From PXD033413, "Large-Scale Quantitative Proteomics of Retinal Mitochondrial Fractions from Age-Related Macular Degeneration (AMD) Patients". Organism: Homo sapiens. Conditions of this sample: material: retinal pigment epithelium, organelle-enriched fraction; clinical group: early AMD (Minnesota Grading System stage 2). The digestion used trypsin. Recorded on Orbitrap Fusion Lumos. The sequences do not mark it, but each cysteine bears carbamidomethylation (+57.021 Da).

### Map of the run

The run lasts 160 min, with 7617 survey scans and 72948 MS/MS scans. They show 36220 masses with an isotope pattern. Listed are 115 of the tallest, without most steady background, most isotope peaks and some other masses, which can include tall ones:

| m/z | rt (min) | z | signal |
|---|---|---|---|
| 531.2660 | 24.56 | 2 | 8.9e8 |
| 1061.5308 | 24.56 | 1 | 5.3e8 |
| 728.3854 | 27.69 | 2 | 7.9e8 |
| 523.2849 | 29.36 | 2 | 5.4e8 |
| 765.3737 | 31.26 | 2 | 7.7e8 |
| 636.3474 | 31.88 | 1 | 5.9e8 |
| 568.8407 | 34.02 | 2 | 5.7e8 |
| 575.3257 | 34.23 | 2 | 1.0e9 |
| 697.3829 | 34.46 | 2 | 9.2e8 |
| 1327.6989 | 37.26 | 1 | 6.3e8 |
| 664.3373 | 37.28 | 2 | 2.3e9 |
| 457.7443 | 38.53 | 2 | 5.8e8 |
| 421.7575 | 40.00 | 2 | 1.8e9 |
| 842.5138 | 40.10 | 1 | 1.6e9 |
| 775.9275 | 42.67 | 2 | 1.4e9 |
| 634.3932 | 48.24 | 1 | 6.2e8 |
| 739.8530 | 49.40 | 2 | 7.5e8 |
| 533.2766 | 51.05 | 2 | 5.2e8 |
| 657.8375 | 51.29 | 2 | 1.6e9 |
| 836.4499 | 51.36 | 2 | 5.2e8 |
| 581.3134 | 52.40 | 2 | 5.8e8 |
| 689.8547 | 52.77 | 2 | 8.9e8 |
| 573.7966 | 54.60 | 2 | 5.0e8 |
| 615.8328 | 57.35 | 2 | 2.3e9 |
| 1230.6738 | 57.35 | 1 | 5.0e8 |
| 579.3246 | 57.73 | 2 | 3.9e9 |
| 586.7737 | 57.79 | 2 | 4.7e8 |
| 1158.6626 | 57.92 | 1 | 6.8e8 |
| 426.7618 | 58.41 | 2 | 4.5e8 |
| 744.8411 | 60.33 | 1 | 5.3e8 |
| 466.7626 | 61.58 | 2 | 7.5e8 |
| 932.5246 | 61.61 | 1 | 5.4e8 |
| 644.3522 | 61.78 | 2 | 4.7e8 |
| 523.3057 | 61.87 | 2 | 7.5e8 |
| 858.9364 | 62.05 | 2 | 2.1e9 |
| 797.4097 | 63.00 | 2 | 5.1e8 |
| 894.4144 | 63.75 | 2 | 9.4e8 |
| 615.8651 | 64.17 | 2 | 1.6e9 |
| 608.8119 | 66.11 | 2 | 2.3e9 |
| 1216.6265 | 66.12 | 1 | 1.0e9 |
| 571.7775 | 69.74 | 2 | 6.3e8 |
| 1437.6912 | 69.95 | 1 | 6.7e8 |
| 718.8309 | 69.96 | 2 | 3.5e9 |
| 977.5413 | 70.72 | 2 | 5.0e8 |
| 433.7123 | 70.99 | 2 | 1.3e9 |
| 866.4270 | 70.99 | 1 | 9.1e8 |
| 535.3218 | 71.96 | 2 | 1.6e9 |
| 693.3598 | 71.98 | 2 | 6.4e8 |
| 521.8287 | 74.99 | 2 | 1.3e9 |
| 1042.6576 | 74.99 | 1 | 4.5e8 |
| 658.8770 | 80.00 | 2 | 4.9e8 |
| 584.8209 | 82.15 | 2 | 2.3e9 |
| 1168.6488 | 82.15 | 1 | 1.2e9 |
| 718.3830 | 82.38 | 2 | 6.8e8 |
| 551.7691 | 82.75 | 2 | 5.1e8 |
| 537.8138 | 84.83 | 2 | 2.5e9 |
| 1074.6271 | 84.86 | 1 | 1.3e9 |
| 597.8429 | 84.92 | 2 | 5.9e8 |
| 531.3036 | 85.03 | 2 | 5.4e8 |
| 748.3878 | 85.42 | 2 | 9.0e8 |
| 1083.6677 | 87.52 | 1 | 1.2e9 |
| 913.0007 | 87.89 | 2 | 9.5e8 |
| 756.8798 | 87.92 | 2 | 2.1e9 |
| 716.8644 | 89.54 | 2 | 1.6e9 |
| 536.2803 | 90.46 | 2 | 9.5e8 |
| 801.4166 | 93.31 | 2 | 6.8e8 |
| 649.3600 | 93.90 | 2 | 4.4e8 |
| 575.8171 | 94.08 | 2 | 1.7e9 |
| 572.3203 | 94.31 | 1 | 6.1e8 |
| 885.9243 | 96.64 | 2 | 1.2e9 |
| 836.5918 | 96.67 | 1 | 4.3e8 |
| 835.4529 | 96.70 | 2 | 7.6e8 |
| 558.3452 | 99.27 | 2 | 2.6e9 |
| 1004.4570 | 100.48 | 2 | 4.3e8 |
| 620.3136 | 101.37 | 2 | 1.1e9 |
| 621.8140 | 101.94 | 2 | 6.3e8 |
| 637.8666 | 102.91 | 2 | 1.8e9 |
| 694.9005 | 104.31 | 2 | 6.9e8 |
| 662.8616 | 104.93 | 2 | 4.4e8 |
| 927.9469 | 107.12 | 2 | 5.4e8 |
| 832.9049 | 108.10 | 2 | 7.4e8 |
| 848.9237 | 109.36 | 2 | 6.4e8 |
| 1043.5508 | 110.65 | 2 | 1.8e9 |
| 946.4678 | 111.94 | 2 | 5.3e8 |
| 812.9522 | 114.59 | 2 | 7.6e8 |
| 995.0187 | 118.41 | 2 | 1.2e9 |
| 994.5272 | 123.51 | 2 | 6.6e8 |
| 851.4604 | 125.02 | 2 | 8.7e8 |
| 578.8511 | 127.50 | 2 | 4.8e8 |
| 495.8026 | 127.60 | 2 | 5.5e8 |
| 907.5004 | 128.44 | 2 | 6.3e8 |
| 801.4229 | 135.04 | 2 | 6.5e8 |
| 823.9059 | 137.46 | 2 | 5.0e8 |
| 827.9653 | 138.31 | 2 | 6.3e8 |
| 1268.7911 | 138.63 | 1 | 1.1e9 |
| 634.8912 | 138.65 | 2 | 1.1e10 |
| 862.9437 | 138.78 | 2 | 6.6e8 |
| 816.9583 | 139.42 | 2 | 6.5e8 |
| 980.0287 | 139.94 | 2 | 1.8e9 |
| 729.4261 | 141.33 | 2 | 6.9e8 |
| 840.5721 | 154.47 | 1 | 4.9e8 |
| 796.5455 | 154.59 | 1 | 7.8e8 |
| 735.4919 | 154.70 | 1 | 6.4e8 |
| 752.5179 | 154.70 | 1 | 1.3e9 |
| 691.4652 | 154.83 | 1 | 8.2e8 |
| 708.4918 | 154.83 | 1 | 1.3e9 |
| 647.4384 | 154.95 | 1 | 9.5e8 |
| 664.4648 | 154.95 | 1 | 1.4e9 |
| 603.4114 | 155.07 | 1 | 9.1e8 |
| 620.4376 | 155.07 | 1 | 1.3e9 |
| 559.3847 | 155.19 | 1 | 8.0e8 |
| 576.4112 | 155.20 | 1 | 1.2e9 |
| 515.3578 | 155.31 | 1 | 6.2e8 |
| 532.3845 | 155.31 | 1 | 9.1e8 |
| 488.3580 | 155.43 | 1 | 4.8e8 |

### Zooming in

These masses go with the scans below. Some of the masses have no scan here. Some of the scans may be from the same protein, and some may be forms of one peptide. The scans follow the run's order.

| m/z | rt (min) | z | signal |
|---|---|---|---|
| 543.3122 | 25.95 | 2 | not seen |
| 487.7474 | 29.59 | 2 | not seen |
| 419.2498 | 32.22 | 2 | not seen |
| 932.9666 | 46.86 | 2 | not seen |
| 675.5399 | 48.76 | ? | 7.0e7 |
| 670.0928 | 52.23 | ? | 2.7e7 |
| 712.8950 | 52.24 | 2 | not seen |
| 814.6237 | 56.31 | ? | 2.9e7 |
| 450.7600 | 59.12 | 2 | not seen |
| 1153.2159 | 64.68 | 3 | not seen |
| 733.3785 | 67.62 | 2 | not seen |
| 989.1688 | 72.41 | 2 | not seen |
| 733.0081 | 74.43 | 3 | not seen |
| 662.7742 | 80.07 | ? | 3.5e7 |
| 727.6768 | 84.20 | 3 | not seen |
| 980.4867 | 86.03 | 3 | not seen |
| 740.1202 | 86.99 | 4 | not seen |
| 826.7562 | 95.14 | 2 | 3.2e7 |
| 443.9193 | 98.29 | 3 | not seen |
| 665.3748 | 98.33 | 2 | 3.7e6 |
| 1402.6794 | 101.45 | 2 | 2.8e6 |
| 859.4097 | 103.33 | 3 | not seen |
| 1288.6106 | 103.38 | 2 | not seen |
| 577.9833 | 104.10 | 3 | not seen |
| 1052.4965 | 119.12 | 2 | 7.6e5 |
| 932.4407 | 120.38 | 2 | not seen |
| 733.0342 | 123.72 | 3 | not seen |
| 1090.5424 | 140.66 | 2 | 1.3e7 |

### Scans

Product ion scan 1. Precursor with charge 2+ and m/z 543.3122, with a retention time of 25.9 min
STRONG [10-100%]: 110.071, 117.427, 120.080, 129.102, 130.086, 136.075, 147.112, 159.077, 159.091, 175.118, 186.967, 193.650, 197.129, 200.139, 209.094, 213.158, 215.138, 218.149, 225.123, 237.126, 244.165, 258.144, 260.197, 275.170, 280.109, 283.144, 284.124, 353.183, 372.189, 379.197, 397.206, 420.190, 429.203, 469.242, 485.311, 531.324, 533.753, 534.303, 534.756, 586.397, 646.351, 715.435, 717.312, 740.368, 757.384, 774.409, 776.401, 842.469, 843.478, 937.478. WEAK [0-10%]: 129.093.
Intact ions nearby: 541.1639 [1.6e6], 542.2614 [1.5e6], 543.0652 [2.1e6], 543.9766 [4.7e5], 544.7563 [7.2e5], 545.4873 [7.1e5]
Peptide call: ELQELTKPK [0.98]
From: Transmembrane protein 169 (TMEM169, Q96HH4)
Peak identities: y1-H2O (129.102) | y1-NH3 (130.086) | y1 (147.112) | a2 (215.138) | b2-H2O (225.123) | y2 (244.165) | b3-H2O (353.183) | prec-H2O(2+) (534.303) | y5 (586.397) | y6 (715.435) | b7 (842.469) | y7 (843.478)

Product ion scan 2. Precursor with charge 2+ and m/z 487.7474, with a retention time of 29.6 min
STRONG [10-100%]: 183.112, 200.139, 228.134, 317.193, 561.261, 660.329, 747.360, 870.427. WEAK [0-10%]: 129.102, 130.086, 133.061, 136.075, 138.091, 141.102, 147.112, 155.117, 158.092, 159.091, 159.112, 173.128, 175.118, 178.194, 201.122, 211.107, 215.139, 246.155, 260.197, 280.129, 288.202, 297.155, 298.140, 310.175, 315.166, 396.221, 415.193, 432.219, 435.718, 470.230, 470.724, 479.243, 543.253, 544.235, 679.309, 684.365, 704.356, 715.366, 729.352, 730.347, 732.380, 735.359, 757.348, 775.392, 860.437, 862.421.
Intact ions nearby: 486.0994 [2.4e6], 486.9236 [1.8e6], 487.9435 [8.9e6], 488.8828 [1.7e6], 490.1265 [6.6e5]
Peptide call: NLSVEDAAR [0.99]
From: Catalase (CAT, P04040)
Peak identities: y1-NH3 (158.092) | int. LS-CO (173.128) | y1 (175.118) | int. LS-H2O (183.112) | a2 (200.139) | int. LS (201.122) | b2-NH3 (211.107) | b2 (228.134) | y2 (246.155) | b3-H2O (297.155) | b3-NH3 (298.140) | b3 (315.166) | y3 (317.193) | b4-H2O (396.221) | y4-NH3 (415.193) | y4 (432.219) | y5-H2O (543.253) | y5-NH3 (544.235) | y5 (561.261) | y6 (660.329) | y7 (747.360) | y8 (860.437)

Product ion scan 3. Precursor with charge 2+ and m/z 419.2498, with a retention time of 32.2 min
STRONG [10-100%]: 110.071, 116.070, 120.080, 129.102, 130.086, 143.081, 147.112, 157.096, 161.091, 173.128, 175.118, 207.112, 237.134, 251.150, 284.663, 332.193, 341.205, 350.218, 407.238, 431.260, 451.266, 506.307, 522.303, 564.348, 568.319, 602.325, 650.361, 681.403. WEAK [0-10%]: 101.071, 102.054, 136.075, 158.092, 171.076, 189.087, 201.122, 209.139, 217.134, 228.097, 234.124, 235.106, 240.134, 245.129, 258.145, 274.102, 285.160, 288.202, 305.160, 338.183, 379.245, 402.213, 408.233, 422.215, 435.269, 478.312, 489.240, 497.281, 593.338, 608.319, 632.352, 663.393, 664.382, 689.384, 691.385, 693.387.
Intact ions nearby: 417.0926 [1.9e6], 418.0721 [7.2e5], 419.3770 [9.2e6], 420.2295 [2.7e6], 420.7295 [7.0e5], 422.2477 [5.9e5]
Peptide call: VGHIGNLK [0.55]
From: Intermembrane lipid transfer protein VPS13A (VPS13A, Q96RL7), if the peptide is right
Peak identities: immonium H (110.071) | a2 (129.102) | y1-NH3 (130.086) | y1 (147.112) | b2 (157.096) | y6(2+) (341.205) | a4 (379.245) | b4 (407.238) | int. HIGN (422.215) | y4 (431.260) | a7 (663.393) | y6-NH3 (664.382) | y6 (681.403) | b7 (691.385)
Probably co-isolated: SGEILYR (2+, m/z 419.23): y1 (175.118) | b3 (274.102) | y2 (338.183) | y3 (451.266) | y4 (564.348) | y5 (693.387)

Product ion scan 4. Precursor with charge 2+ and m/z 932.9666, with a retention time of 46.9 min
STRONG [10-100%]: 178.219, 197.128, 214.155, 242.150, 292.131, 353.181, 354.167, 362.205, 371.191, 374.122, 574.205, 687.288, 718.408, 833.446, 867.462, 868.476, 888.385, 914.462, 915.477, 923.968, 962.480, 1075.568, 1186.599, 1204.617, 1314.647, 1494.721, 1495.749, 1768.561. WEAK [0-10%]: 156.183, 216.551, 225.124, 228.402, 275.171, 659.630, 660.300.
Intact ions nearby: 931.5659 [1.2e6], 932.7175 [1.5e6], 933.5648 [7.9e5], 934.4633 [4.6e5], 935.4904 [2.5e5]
Peptide call: QLEYQQLEDDKLSQK [0.99]
From: Band 4.1-like protein 3 (EPB41L3, Q9Y2J2)
Peak identities: a2 (214.155) | b2-NH3 (225.124) | b2 (242.150) | y2 (275.171) | int. YQ (292.131) | b3-H2O (353.181) | b3-NH3 (354.167) | y3 (362.205) | b3 (371.191) | y6 (718.408) | y7 (833.446) | prec-H2O(2+) (923.968) | y8 (962.480) | y9 (1075.568) | y10-NH3 (1186.599) | y11-NH3 (1314.647) | y12 (1494.721)

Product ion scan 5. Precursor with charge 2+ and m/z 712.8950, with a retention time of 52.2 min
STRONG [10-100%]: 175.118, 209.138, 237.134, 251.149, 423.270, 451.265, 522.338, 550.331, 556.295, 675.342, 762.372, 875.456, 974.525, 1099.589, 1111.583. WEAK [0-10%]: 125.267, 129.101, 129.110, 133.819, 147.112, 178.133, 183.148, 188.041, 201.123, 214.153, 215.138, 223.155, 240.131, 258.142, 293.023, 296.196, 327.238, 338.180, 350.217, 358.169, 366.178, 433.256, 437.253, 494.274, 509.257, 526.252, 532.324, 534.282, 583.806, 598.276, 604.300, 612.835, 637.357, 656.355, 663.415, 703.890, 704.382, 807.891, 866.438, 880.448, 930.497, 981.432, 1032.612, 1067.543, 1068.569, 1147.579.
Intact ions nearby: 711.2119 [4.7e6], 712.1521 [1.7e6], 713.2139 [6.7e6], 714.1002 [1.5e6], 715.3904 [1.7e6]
Peptide call: LSLHVLSATQAER [0.99]
From: Semaphorin-3B (SEMA3B, Q13214)
Peak identities: y1 (175.118) | b2 (201.123) | int. HV-CO (209.138) | int. LH-CO (223.155) | int. HV (237.134) | int. LH (251.149) | b3-H2O (296.196) | y6(2+) (338.180) | int. LHV (350.217) | y3-NH3 (358.169) | a4 (423.270) | b4-H2O (433.256) | int. SLHV (437.253) | b4 (451.265) | a5 (522.338) | b5-H2O (532.324) | b5 (550.331) | y10(2+) (556.295) | y5 (604.300) | y11(2+) (612.835) | y12(2+) (656.355) | b6 (663.415) | y6 (675.342) | prec-H2O(2+) (703.890) | prec-NH3(2+) (704.382) | y7 (762.372) | y8 (875.456) | y9 (974.525) | y10 (1111.583)
Probably co-isolated: GSIVHSDALHFIK (2+, m/z 712.39): y1 (147.112) | b3 (258.142) | b5 (494.274) | b9 (880.448) | y8 (930.497)

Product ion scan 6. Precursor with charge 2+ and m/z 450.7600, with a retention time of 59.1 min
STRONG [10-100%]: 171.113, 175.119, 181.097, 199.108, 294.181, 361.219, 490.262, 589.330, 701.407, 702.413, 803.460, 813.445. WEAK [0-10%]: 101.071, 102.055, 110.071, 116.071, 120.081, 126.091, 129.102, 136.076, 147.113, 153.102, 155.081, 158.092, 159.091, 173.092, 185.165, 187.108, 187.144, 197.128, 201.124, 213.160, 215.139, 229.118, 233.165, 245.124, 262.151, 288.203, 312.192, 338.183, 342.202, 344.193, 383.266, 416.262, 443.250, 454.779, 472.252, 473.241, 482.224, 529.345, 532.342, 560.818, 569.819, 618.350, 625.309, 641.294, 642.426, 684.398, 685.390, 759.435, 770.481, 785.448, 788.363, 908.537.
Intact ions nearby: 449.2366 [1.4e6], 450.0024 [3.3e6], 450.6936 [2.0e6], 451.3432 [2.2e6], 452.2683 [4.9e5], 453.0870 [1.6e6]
Peptide call: PTLVEVSR [0.99]
From: Albumin (ALB, P02768)
Peak identities: immonium E (102.055) | y1-NH3 (158.092) | a2 (171.113) | y1 (175.119) | b2-H2O (181.097) | int. LV-CO (185.165) | int. VS (187.108) | int. TL-CO (187.144) | int. TL-H2O (197.128) | b2 (199.108) | int. VE-CO (201.124) | int. LV (213.160) | int. TL (215.139) | int. VE (229.118) | y2-NH3 (245.124) | y2 (262.151) | b3-H2O (294.181) | b3 (312.192) | int. LVE (342.202) | y3-NH3 (344.193) | y3 (361.219) | int. TLVE (443.250) | y4-H2O (472.252) | y4 (490.262) | y5 (589.330) | y6-H2O (684.398) | y6-NH3 (685.390) | y6 (702.413) | y7-H2O (785.448) | y7 (803.460)

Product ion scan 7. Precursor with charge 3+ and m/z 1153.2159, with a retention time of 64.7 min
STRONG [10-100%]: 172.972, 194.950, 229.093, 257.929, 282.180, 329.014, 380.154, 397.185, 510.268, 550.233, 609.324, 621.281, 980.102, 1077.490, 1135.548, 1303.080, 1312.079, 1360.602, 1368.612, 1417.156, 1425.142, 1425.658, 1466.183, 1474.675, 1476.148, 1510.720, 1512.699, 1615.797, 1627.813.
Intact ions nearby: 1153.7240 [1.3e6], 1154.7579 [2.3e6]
Peptide call: NNPAIVIIGNNGQIHYD[Dehydrated]HQNDGASQALASCQR [0.15]; NNPAIVIIGNNGQIHYDHQND[Dehydrated]GASQALASCQR [0.10]; NNPAIVIIGNNGQIHYDHQNDGAS[Dehydrated]QALASCQR [0.10]
Positional isomers that this scan does not fully resolve.
From: Protein ERGIC-53 (LMAN1, P49257), if the peptide is right
Peak identities for the first candidate: b2 (229.093) | int. PAI (282.180) | b4-NH3 (380.154) | b4 (397.185) | b5 (510.268) | y4 (550.233) | b6 (609.324) | y5 (621.281) | y24-H2O(2+) (1303.080) | y24(2+) (1312.079) | y13-NH3 (1360.602) | y25(2+) (1368.612) | y26(2+) (1425.142) | y27-NH3(2+) (1466.183) | y27(2+) (1474.675)

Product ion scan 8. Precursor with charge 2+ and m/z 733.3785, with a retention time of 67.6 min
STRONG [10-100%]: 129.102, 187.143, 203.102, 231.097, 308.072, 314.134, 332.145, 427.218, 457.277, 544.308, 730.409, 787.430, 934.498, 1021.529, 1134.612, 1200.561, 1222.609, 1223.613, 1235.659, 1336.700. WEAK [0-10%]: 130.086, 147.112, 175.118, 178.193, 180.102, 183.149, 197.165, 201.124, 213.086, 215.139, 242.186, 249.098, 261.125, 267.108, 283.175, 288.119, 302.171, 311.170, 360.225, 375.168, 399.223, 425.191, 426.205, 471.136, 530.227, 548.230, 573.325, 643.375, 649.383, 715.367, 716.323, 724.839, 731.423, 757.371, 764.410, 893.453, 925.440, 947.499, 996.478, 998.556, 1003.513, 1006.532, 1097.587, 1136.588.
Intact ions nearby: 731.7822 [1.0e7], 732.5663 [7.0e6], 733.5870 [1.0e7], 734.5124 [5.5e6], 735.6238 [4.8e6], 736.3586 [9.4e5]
Peptide call: TETISFGSVSPGGVK [0.99]
From: Band 4.1-like protein 3 (EPB41L3, Q9Y2J2)
Peak identities: y1-H2O (129.102) | y1-NH3 (130.086) | y1 (147.112) | int. TI-CO (187.143) | int. IS (201.124) | a2 (203.102) | b2-H2O (213.086) | int. TI (215.139) | b2 (231.097) | int. TIS (302.171) | int. PGGV (311.170) | b3-H2O (314.134) | b3 (332.145) | y4 (360.225) | b4-H2O (427.218) | y5 (457.277) | y6 (544.308) | y7 (643.375) | y8 (730.409) | y9 (787.430) | y10 (934.498) | y11-H2O (1003.513) | y11 (1021.529) | y12 (1134.612) | y13 (1235.659)

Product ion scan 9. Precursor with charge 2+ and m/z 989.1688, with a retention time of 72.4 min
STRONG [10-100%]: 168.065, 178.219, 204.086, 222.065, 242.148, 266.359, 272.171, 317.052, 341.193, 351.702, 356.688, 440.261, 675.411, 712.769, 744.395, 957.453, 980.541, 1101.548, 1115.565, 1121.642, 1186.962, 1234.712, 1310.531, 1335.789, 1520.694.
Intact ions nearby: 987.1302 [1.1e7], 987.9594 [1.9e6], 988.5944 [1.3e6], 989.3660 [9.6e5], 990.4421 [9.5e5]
Peptide call: not identified

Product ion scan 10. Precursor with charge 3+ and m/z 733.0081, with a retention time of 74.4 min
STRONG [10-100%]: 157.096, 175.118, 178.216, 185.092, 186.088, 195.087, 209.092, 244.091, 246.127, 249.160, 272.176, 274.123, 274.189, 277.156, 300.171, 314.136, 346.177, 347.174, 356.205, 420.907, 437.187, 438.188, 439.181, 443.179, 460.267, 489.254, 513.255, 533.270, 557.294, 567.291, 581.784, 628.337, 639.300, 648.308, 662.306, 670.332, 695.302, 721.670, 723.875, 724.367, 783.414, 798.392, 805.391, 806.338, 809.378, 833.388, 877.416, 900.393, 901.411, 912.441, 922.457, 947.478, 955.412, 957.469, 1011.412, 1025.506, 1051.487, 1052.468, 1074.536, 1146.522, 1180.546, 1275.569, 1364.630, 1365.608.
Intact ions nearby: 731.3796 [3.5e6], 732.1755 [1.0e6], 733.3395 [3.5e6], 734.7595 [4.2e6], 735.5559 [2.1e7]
Peptide call: GHPDLQGQP[Oxidation]AEEIFESVGDR [0.75]
From: Protein ERGIC-53 (LMAN1, P49257), if the peptide is right
Peak identities: y1 (175.118) | b2 (195.087) | int. P[Oxidation]AE (314.136) | int. P[Oxidation]AEE (443.179) | y5 (533.270) | b6 (648.308) | y6 (662.306) | a8 (805.391) | y7 (809.378) | b8 (833.388) | y8 (922.457) | y9 (1051.487) | b11 (1146.522) | y10 (1180.546) | b12 (1275.569) | y12 (1364.630)

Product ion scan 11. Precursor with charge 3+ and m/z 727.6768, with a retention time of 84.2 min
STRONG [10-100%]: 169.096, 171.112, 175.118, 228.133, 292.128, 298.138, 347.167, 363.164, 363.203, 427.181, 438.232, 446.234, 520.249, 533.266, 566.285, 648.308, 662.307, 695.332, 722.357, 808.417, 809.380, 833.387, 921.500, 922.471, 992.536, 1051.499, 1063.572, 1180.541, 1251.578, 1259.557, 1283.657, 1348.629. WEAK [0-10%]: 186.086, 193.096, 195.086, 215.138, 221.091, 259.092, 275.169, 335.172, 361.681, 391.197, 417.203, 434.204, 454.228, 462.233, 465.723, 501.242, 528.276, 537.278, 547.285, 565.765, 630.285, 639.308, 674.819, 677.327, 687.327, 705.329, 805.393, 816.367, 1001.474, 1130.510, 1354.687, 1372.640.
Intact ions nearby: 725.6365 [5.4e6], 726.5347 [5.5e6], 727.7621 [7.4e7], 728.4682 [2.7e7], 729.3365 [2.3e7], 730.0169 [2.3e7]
Peptide call: GHPDLQGQPAEEIFESVGDR [0.99]
From: Protein ERGIC-53 (LMAN1, P49257)
Peak identities: int. PA (169.096) | y1 (175.118) | int. QG (186.086) | b2 (195.086) | int. EE (259.092) | int. PAE (298.138) | y3 (347.167) | int. PAEE (427.181) | y4 (446.234) | int. PDLQ (454.228) | b9(2+) (465.723) | b10(2+) (501.242) | b5 (520.249) | y5 (533.266) | b11(2+) (565.765) | b12(2+) (630.285) | int. PDLQGQ (639.308) | b6 (648.308) | y6 (662.307) | y12(2+) (674.819) | int. PAEEIF (687.327) | b7 (705.329) | a8 (805.393) | y7 (809.380) | b8-NH3 (816.367) | b8 (833.387) | b10 (1001.474) | y9 (1051.499) | b11 (1130.510) | y10 (1180.541) | y11 (1251.578) | b12 (1259.557) | y12 (1348.629) | b13 (1372.640)

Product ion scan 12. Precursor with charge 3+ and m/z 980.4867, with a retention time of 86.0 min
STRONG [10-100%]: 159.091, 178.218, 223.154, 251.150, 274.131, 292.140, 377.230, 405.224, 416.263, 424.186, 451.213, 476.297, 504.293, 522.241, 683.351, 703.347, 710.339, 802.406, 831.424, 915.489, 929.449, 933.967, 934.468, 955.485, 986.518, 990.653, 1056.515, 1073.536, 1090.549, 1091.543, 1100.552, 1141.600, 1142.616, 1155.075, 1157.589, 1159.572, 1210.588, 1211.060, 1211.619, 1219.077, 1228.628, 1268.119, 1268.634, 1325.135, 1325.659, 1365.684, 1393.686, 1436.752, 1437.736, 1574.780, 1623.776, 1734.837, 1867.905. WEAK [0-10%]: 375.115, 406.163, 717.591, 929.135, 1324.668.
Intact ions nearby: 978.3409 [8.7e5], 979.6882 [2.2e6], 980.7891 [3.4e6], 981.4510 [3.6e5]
Peptide call: GPHLVQSD[Dehydrated]GTVPFWAHAGNAIPSSDQIR [0.15]; GPHLVQS[Dehydrated]DGTVPFWAHAGNAIPSSDQIR [0.10]; GPHLVQSDGT[Dehydrated]VPFWAHAGNAIPSSDQIR [0.10]
Positional isomers that this scan does not fully resolve.
From: Protein ERGIC-53 (LMAN1, P49257), if the peptide is right
Peak identities for the first candidate: immonium W (159.091) | int. HL-CO (223.154) | int. HL (251.150) | b3-H2O (274.131) | b3 (292.140) | a4 (377.230) | b4 (405.224) | y3 (416.263) | a5 (476.297) | b5 (504.293) | y13(2+) (683.351) | int. PFWAHA (710.339) | y7 (802.406) | y8 (915.489) | y26(3+) (929.135) | y17(2+) (933.967) | y17(2+)+i (934.468) | y9 (986.518) | b11-NH3 (1056.515) | b11 (1073.536) | y11 (1157.589) | y12 (1228.628) | y24(2+) (1268.119) | y25(2+) (1324.668) | y13 (1365.684) | b15 (1574.780)

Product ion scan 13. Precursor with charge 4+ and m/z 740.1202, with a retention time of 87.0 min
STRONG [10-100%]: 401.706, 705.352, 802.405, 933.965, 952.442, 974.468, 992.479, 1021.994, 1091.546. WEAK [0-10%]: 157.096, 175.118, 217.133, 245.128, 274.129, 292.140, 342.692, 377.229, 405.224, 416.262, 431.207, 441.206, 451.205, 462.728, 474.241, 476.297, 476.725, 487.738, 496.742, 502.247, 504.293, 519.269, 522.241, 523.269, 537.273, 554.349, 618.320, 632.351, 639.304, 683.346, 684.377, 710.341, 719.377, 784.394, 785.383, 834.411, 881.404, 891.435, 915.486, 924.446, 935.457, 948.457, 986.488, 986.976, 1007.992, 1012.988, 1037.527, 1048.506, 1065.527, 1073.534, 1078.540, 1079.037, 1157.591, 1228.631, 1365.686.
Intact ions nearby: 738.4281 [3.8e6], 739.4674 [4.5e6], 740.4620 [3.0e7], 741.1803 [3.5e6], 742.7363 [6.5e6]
Peptide call: GPHLVQSDGTVPFWAHAGNAIPSSDQIR [0.99]
From: Protein ERGIC-53 (LMAN1, P49257)
Peak identities: y1 (175.118) | int. PF-CO (217.133) | int. PF (245.128) | b3-H2O (274.129) | b3 (292.140) | a4 (377.229) | y7(2+) (401.706) | b4 (405.224) | y3 (416.262) | int. PFW (431.207) | a5 (476.297) | b10-H2O(2+) (487.738) | b10(2+) (496.742) | int. PFWA (502.247) | b5 (504.293) | b11-H2O(2+) (537.273) | y5 (618.320) | b6 (632.351) | int. PFWAH (639.304) | y13(2+) (683.346) | y6 (705.352) | int. PFWAHA (710.341) | b7 (719.377) | y7-H2O (784.394) | y7-NH3 (785.383) | y7 (802.405) | b8 (834.411) | b9 (891.435) | y8 (915.486) | y17(2+) (933.965) | b10-H2O (974.468) | prec(3+) (986.488) | b10 (992.479) | b20-H2O(2+) (1012.988) | b20(2+) (1021.994) | b11-H2O (1073.534) | b21(2+) (1078.540) | b21(2+)+i (1079.037) | b11 (1091.546) | y11 (1157.591) | y12 (1228.631) | y13 (1365.686)

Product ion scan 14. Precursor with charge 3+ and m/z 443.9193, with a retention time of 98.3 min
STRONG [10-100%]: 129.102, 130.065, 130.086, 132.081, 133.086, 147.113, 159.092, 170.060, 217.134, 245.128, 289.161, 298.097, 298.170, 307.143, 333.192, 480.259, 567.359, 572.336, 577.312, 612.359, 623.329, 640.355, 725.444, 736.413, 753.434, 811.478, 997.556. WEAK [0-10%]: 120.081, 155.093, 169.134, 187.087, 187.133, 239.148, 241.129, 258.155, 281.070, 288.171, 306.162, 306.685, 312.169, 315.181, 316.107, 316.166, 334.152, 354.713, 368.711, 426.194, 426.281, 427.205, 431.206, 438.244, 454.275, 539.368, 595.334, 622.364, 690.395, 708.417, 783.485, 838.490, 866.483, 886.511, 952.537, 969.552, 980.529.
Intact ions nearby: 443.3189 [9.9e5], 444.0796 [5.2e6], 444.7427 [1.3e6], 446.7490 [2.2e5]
Peptide call: WTRPVLPFWK [0.99]
From: Sterol 26-hydroxylase, mitochondrial (CYP27A1, Q02318)
Peak identities: immonium F (120.081) | y1-H2O (129.102) | y1-NH3 (130.086) | y1 (147.113) | immonium W (159.092) | int. PF-CO (217.134) | int. PF (245.128) | int. TR (258.155) | y4(2+) (289.161) | int. FW-CO (306.162) | b5-NH3(2+) (312.169) | y2-H2O (315.181) | y2-NH3 (316.166) | y2 (333.192) | int. FW (334.152) | b6-NH3(2+) (368.711) | b3-NH3 (427.205) | int. PFW (431.206) | prec-NH3(3+) (438.244) | int. TRPV (454.275) | y3 (480.259) | y9(2+) (572.336) | y4 (577.312) | a5 (612.359) | b5-NH3 (623.329) | b5 (640.355) | y5 (690.395) | a6 (725.444) | b6-NH3 (736.413) | b6 (753.434) | y7 (886.511) | b8-NH3 (980.529) | b8 (997.556)

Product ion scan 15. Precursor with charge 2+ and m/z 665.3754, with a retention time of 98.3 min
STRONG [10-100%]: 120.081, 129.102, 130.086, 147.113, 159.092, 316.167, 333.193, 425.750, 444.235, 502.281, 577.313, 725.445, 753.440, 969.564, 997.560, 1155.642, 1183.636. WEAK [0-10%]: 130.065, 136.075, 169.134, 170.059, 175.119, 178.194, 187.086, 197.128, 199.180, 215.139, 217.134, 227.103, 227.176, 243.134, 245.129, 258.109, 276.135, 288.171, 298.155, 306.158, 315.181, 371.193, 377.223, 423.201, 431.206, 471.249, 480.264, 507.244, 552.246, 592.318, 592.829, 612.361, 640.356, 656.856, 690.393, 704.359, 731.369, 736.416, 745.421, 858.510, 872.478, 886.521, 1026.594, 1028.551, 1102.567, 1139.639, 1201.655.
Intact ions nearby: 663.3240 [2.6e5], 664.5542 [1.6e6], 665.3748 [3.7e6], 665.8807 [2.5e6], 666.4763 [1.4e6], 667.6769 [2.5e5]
The same neutral mass as scan 14, in a different charge state and at about the same time. Shared peaks include scan 14's b6, b8, y1, y2, y3, y4, y5 and y7.
Peptide call: WTRPVLPFWK [0.99]
From: Sterol 26-hydroxylase, mitochondrial (CYP27A1, Q02318)
Peak identities: immonium F (120.081) | y1-H2O (129.102) | y1-NH3 (130.086) | y1 (147.113) | immonium W (159.092) | int. PV-CO (169.134) | int. PV (197.128) | int. PF-CO (217.134) | int. PF (245.129) | y2-H2O (315.181) | y2-NH3 (316.167) | y2 (333.193) | b6(2+) (377.223) | b7(2+) (425.750) | int. PFW (431.206) | b3 (444.235) | y3 (480.264) | y4 (577.313) | b9(2+) (592.318) | a5 (612.361) | b5 (640.356) | prec-NH3(2+) (656.856) | y5 (690.393) | a6 (725.445) | b6-NH3 (736.416) | b6 (753.440) | y7 (886.521) | a8 (969.564) | b8 (997.560) | a9 (1155.642) | b9 (1183.636)

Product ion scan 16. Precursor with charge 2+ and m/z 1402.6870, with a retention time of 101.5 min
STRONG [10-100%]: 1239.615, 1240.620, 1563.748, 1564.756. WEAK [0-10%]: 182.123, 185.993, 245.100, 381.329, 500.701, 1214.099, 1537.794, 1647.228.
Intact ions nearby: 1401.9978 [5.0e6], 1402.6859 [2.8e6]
Peptide call: no confident match

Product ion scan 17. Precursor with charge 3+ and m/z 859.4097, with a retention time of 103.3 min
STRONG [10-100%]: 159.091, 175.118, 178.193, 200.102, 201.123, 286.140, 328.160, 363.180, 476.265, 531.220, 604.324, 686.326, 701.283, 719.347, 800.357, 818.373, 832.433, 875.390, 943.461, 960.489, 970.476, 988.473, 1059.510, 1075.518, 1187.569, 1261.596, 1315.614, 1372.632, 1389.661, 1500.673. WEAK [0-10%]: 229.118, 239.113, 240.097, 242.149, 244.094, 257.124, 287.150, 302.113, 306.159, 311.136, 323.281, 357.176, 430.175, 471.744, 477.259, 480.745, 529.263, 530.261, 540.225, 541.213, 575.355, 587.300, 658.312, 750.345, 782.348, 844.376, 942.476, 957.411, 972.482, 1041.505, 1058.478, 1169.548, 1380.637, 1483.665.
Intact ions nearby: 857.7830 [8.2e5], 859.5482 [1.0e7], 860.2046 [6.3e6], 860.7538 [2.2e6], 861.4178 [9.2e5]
Peptide call: YTEHSTVGLAQQWDQLDQLGMR [0.99]
From: Spectrin alpha chain, non-erythrocytic 1 (SPTAN1, Q13813)
Peak identities: immonium W (159.091) | y1 (175.118) | int. AQ (200.102) | int. TV (201.123) | int. LD (229.118) | int. QL (242.149) | int. DQ (244.094) | int. QQ (257.124) | int. WD (302.113) | y2 (306.159) | int. AQQ (328.160) | int. DQL (357.176) | y3 (363.180) | int. QWD (430.175) | y8-H2O(2+) (471.744) | y4 (476.265) | y8(2+) (480.745) | y9-H2O(2+) (529.263) | b10(2+) (530.261) | b4 (531.220) | y5-NH3 (587.300) | y5 (604.324) | b12(2+) (658.312) | y11-H2O(2+) (686.326) | b6-H2O (701.283) | y6 (719.347) | b7-H2O (800.357) | b7 (818.373) | y7 (832.433) | b8 (875.390) | y8-H2O (942.476) | y8-NH3 (943.461) | y8 (960.489) | b9 (988.473) | b10-H2O (1041.505) | b10 (1059.510) | y9 (1075.518) | b11-H2O (1169.548) | b11 (1187.569) | y10 (1261.596) | b12 (1315.614) | y11-NH3 (1372.632) | y11 (1389.661)

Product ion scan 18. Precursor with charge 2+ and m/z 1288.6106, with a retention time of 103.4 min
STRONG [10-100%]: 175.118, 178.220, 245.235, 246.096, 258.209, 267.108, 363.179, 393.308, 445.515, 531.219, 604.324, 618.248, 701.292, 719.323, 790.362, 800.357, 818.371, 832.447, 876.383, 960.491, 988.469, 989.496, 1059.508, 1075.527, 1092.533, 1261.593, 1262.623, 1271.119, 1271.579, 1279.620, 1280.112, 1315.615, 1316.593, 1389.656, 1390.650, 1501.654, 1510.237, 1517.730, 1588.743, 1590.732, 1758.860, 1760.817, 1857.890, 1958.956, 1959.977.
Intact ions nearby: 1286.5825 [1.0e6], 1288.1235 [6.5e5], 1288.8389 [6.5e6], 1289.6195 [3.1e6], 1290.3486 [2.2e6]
The same neutral mass as scan 17, at another charge and at about the same time. Recurring here: that scan's y1, y3, y5, y7, y8, y9, y10 and y11.
Peptide call: YTEHSTVGLAQQWDQLDQLGMR [0.99]
From: Spectrin alpha chain, non-erythrocytic 1 (SPTAN1, Q13813)
Peak identities: y1 (175.118) | int. EH (267.108) | y3 (363.179) | b4 (531.219) | y5 (604.324) | b5 (618.248) | b6-H2O (701.292) | b7-H2O (800.357) | b7 (818.371) | y7 (832.447) | y8 (960.491) | b9 (988.469) | b10 (1059.508) | y9 (1075.527) | y10 (1261.593) | prec-H2O(2+) (1279.620) | prec-NH3(2+) (1280.112) | b12 (1315.615) | y11 (1389.656) | y11+i (1390.650) | y12 (1517.730) | y13 (1588.743) | y15 (1758.860) | b16 (1857.890) | y17 (1958.956)

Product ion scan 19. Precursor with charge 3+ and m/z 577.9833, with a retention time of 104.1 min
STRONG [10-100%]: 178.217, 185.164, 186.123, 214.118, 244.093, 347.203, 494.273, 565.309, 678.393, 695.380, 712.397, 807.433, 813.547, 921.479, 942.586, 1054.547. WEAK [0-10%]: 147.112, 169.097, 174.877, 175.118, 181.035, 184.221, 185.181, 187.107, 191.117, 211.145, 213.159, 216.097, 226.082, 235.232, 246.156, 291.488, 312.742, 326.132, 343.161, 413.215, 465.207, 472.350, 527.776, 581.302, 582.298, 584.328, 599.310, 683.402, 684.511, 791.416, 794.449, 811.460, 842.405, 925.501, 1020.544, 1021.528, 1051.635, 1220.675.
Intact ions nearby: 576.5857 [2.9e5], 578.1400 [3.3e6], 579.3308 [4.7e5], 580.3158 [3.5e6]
Peptide call: VIGNQSLVNELAFTAR [0.99]
From: Delta(3,5)-Delta(2,4)-dienoyl-CoA isomerase, mitochondrial (ECH1, Q13011)
Peak identities: y1 (175.118) | a2 (185.164) | b2 (213.159) | int. QS (216.097) | int. NE-H2O (226.082) | int. NE (244.093) | y2 (246.156) | y3 (347.203) | int. IGNQ (413.215) | y4 (494.273) | y5 (565.309) | b6-H2O (581.302) | b6 (599.310) | y6 (678.393) | b7-NH3 (695.380) | b7 (712.397) | b8-NH3 (794.449) | y7 (807.433) | b8 (811.460) | y8 (921.479) | b9 (925.501) | y9 (1020.544) | b10 (1054.547) | y11 (1220.675)
Probably co-isolated: NVEELVIVLK (2+, m/z 578.35): y1 (147.112) | b2 (214.118) | b3 (343.161) | y4 (472.350) | y7 (813.547) | y8 (942.586)

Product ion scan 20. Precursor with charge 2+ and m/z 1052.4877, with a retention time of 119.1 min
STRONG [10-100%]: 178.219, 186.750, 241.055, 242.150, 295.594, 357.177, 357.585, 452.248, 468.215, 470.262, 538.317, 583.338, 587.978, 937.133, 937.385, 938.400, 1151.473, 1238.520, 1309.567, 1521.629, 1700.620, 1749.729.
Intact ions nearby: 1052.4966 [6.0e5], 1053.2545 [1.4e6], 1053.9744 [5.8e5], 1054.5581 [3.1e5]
Peptide call: AGLLDLPDASVN[Deamidated]GWSSDEEK [0.90]
From: V-type proton ATPase 116 kDa subunit a 3 (TCIRG1, Q13488)
Peak identities: b3 (242.150) | b5-H2O (452.248) | b5 (470.262) | b6 (583.338) | y8 (937.385) | y10 (1151.473) | y11 (1238.520) | y12 (1309.567) | y14 (1521.629) | y16 (1749.729)

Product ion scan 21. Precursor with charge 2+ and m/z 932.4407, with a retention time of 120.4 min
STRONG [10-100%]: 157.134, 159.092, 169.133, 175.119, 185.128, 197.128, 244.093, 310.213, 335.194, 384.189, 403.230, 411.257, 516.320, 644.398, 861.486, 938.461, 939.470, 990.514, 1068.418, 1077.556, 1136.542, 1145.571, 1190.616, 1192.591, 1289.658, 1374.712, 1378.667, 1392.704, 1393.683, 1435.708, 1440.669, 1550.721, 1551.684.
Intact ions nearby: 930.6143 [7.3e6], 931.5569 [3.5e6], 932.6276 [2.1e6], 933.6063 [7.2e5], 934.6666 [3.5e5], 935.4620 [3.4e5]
Peptide call: ALEDGWDSEPFTLVER [0.99]
From: Cytosolic non-specific dipeptidase (CNDP2, Q96KP4)
Peak identities: a2 (157.134) | immonium W (159.092) | y1 (175.119) | b2 (185.128) | y3 (403.230) | y4 (516.320) | y7 (861.486) | y8 (990.514) | y9 (1077.556) | y10 (1192.591) | y11 (1378.667) | y12 (1435.708) | y13 (1550.721)

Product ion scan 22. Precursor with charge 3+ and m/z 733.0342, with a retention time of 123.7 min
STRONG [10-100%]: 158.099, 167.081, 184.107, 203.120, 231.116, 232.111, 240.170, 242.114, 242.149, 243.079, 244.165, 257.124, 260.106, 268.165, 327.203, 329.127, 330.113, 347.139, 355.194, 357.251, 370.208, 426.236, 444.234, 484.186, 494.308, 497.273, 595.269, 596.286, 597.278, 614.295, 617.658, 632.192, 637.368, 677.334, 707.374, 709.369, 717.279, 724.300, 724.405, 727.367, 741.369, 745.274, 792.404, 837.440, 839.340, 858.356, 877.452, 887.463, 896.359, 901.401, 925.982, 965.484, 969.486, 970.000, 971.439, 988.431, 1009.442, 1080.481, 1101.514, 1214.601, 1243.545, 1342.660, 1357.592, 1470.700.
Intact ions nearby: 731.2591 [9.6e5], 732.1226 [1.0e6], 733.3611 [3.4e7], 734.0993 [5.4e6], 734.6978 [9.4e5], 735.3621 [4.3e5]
Peptide call: QMSPGIIQQLLSCSCHLPK [0.99]
From: Zinc transporter ZIP12 (SLC39A12, Q504Y0)
Peak identities: a2 (232.111) | int. SPG (242.114) | int. IQ (242.149) | b2-NH3 (243.079) | y2 (244.165) | int. QQ (257.124) | b2 (260.106) | int. PGI (268.165) | b3-H2O (329.127) | b3-NH3 (330.113) | b3 (347.139) | int. SPGI (355.194) | y3 (357.251) | int. IQQ (370.208) | b5-NH3 (484.186) | y4 (494.308) | b6-H2O (596.286) | b6 (614.295) | y16(3+) (617.658) | int. PGIIQQ (637.368) | b7-H2O (709.369) | y6 (741.369) | y13(2+) (792.404) | y15(2+) (877.452) | y7 (901.401) | y16(2+) (925.982) | b9-H2O (965.484) | y8 (988.431) | y9 (1101.514) | y10 (1214.601) | y11 (1342.660) | y12 (1470.700)

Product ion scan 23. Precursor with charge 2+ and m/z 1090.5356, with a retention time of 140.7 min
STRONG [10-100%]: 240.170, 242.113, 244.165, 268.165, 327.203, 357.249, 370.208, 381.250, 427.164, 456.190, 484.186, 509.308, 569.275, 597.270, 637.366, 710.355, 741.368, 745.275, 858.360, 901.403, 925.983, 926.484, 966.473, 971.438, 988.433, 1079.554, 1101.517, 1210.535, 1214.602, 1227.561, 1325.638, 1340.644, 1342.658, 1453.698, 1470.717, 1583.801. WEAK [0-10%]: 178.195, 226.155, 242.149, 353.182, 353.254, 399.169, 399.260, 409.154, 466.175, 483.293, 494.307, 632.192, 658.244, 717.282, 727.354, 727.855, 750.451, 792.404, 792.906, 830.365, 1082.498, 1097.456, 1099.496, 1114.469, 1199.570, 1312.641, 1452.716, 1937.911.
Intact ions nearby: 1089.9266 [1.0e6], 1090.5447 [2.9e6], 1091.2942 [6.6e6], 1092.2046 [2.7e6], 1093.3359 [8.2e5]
Compared with scan 22, this peptide measures about 17.02 Da lighter. Shared peaks include that scan's y7, y8, y9, y10, y11, y12, y13(2+) and y16(2+). Moved by the same mass: that scan's b6 to 597.270.
Peptide call: [Gln->pyro-Glu]-QMSPGIIQQLLSCSCHLPK [0.99]
From: Zinc transporter ZIP12 (SLC39A12, Q504Y0)
Peak identities: y2-H2O (226.155) | int. SPG (242.113) | int. IQ (242.149) | y2 (244.165) | int. PGI (268.165) | y3 (357.249) | int. IQQ (370.208) | int. PGII (381.250) | a4 (399.169) | b4-H2O (409.154) | b4 (427.164) | a5 (456.190) | b5-H2O (466.175) | int. IIQQ (483.293) | b5 (484.186) | y4 (494.307) | int. PGIIQ (509.308) | a6 (569.275) | b6 (597.270) | int. PGIIQQ (637.366) | b7 (710.355) | y12-NH3(2+) (727.354) | y12-NH3(2+)+i (727.855) | y6 (741.368) | y13(2+) (792.404) | y13(2+)+i (792.906) | y7 (901.403) | y16(2+) (925.983) | y16(2+)+i (926.484) | b9 (966.473) | y8 (988.433) | b10 (1079.554) | y9 (1101.517) | y10 (1214.602) | y11-NH3 (1325.638) | y11 (1342.658) | y12-H2O (1452.716) | y12-NH3 (1453.698) | y12 (1470.717) | y13 (1583.801)

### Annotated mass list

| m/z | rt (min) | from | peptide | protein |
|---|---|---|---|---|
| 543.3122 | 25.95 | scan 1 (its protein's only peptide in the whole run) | ELQELTKPK | TMEM169 (rests on one peptide) |
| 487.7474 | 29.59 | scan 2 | NLSVEDAAR | CAT |
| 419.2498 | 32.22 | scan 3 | VGHIGNLK (uncertain) | VPS13A, if the peptide is right |
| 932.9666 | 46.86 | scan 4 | QLEYQQLEDDKLSQK | EPB41L3 |
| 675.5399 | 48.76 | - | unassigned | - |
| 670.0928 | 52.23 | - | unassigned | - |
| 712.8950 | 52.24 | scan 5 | LSLHVLSATQAER | SEMA3B |
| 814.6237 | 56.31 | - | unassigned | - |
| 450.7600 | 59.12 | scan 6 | PTLVEVSR | ALB |
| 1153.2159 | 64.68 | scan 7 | NNPAIVIIGNNGQIHYD[Dehydrated]HQNDGASQALASCQR (only a guess) | LMAN1, if the peptide is right |
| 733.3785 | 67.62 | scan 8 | TETISFGSVSPGGVK | EPB41L3 |
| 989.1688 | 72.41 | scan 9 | unassigned | - |
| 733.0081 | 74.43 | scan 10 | GHPDLQGQP[Oxidation]AEEIFESVGDR (uncertain) | LMAN1, if the peptide is right |
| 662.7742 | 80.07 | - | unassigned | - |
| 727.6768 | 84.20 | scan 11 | GHPDLQGQPAEEIFESVGDR | LMAN1 |
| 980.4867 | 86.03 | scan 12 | GPHLVQSD[Dehydrated]GTVPFWAHAGNAIPSSDQIR (only a guess) | LMAN1, if the peptide is right |
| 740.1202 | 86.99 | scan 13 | GPHLVQSDGTVPFWAHAGNAIPSSDQIR | LMAN1 |
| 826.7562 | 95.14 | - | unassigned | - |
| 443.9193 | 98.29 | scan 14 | WTRPVLPFWK | CYP27A1 |
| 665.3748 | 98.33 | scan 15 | WTRPVLPFWK | CYP27A1 |
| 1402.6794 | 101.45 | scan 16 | unassigned | - |
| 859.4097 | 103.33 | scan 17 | YTEHSTVGLAQQWDQLDQLGMR | SPTAN1 |
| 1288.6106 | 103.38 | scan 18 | YTEHSTVGLAQQWDQLDQLGMR | SPTAN1 |
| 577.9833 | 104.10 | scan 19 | VIGNQSLVNELAFTAR | ECH1 |
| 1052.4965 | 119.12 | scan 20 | AGLLDLPDASVN[Deamidated]GWSSDEEK | TCIRG1 |
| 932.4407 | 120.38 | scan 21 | ALEDGWDSEPFTLVER | CNDP2 |
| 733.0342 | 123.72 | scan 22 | QMSPGIIQQLLSCSCHLPK | SLC39A12 |
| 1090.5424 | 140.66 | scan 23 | [Gln->pyro-Glu]-QMSPGIIQQLLSCSCHLPK | SLC39A12 |

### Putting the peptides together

- Scans 4 and 8: 2 peptides of Band 4.1-like protein 3 (EPB41L3, Q9Y2J2). These scans cover residues 76-90 and 953-967 of its 1087 residues.
- Scans 11 and 13: 2 peptides of Protein ERGIC-53 (LMAN1, P49257). These scans cover residues 54-81 and 310-329 of its 510 residues. Scans 7, 10 and 12 may belong here too.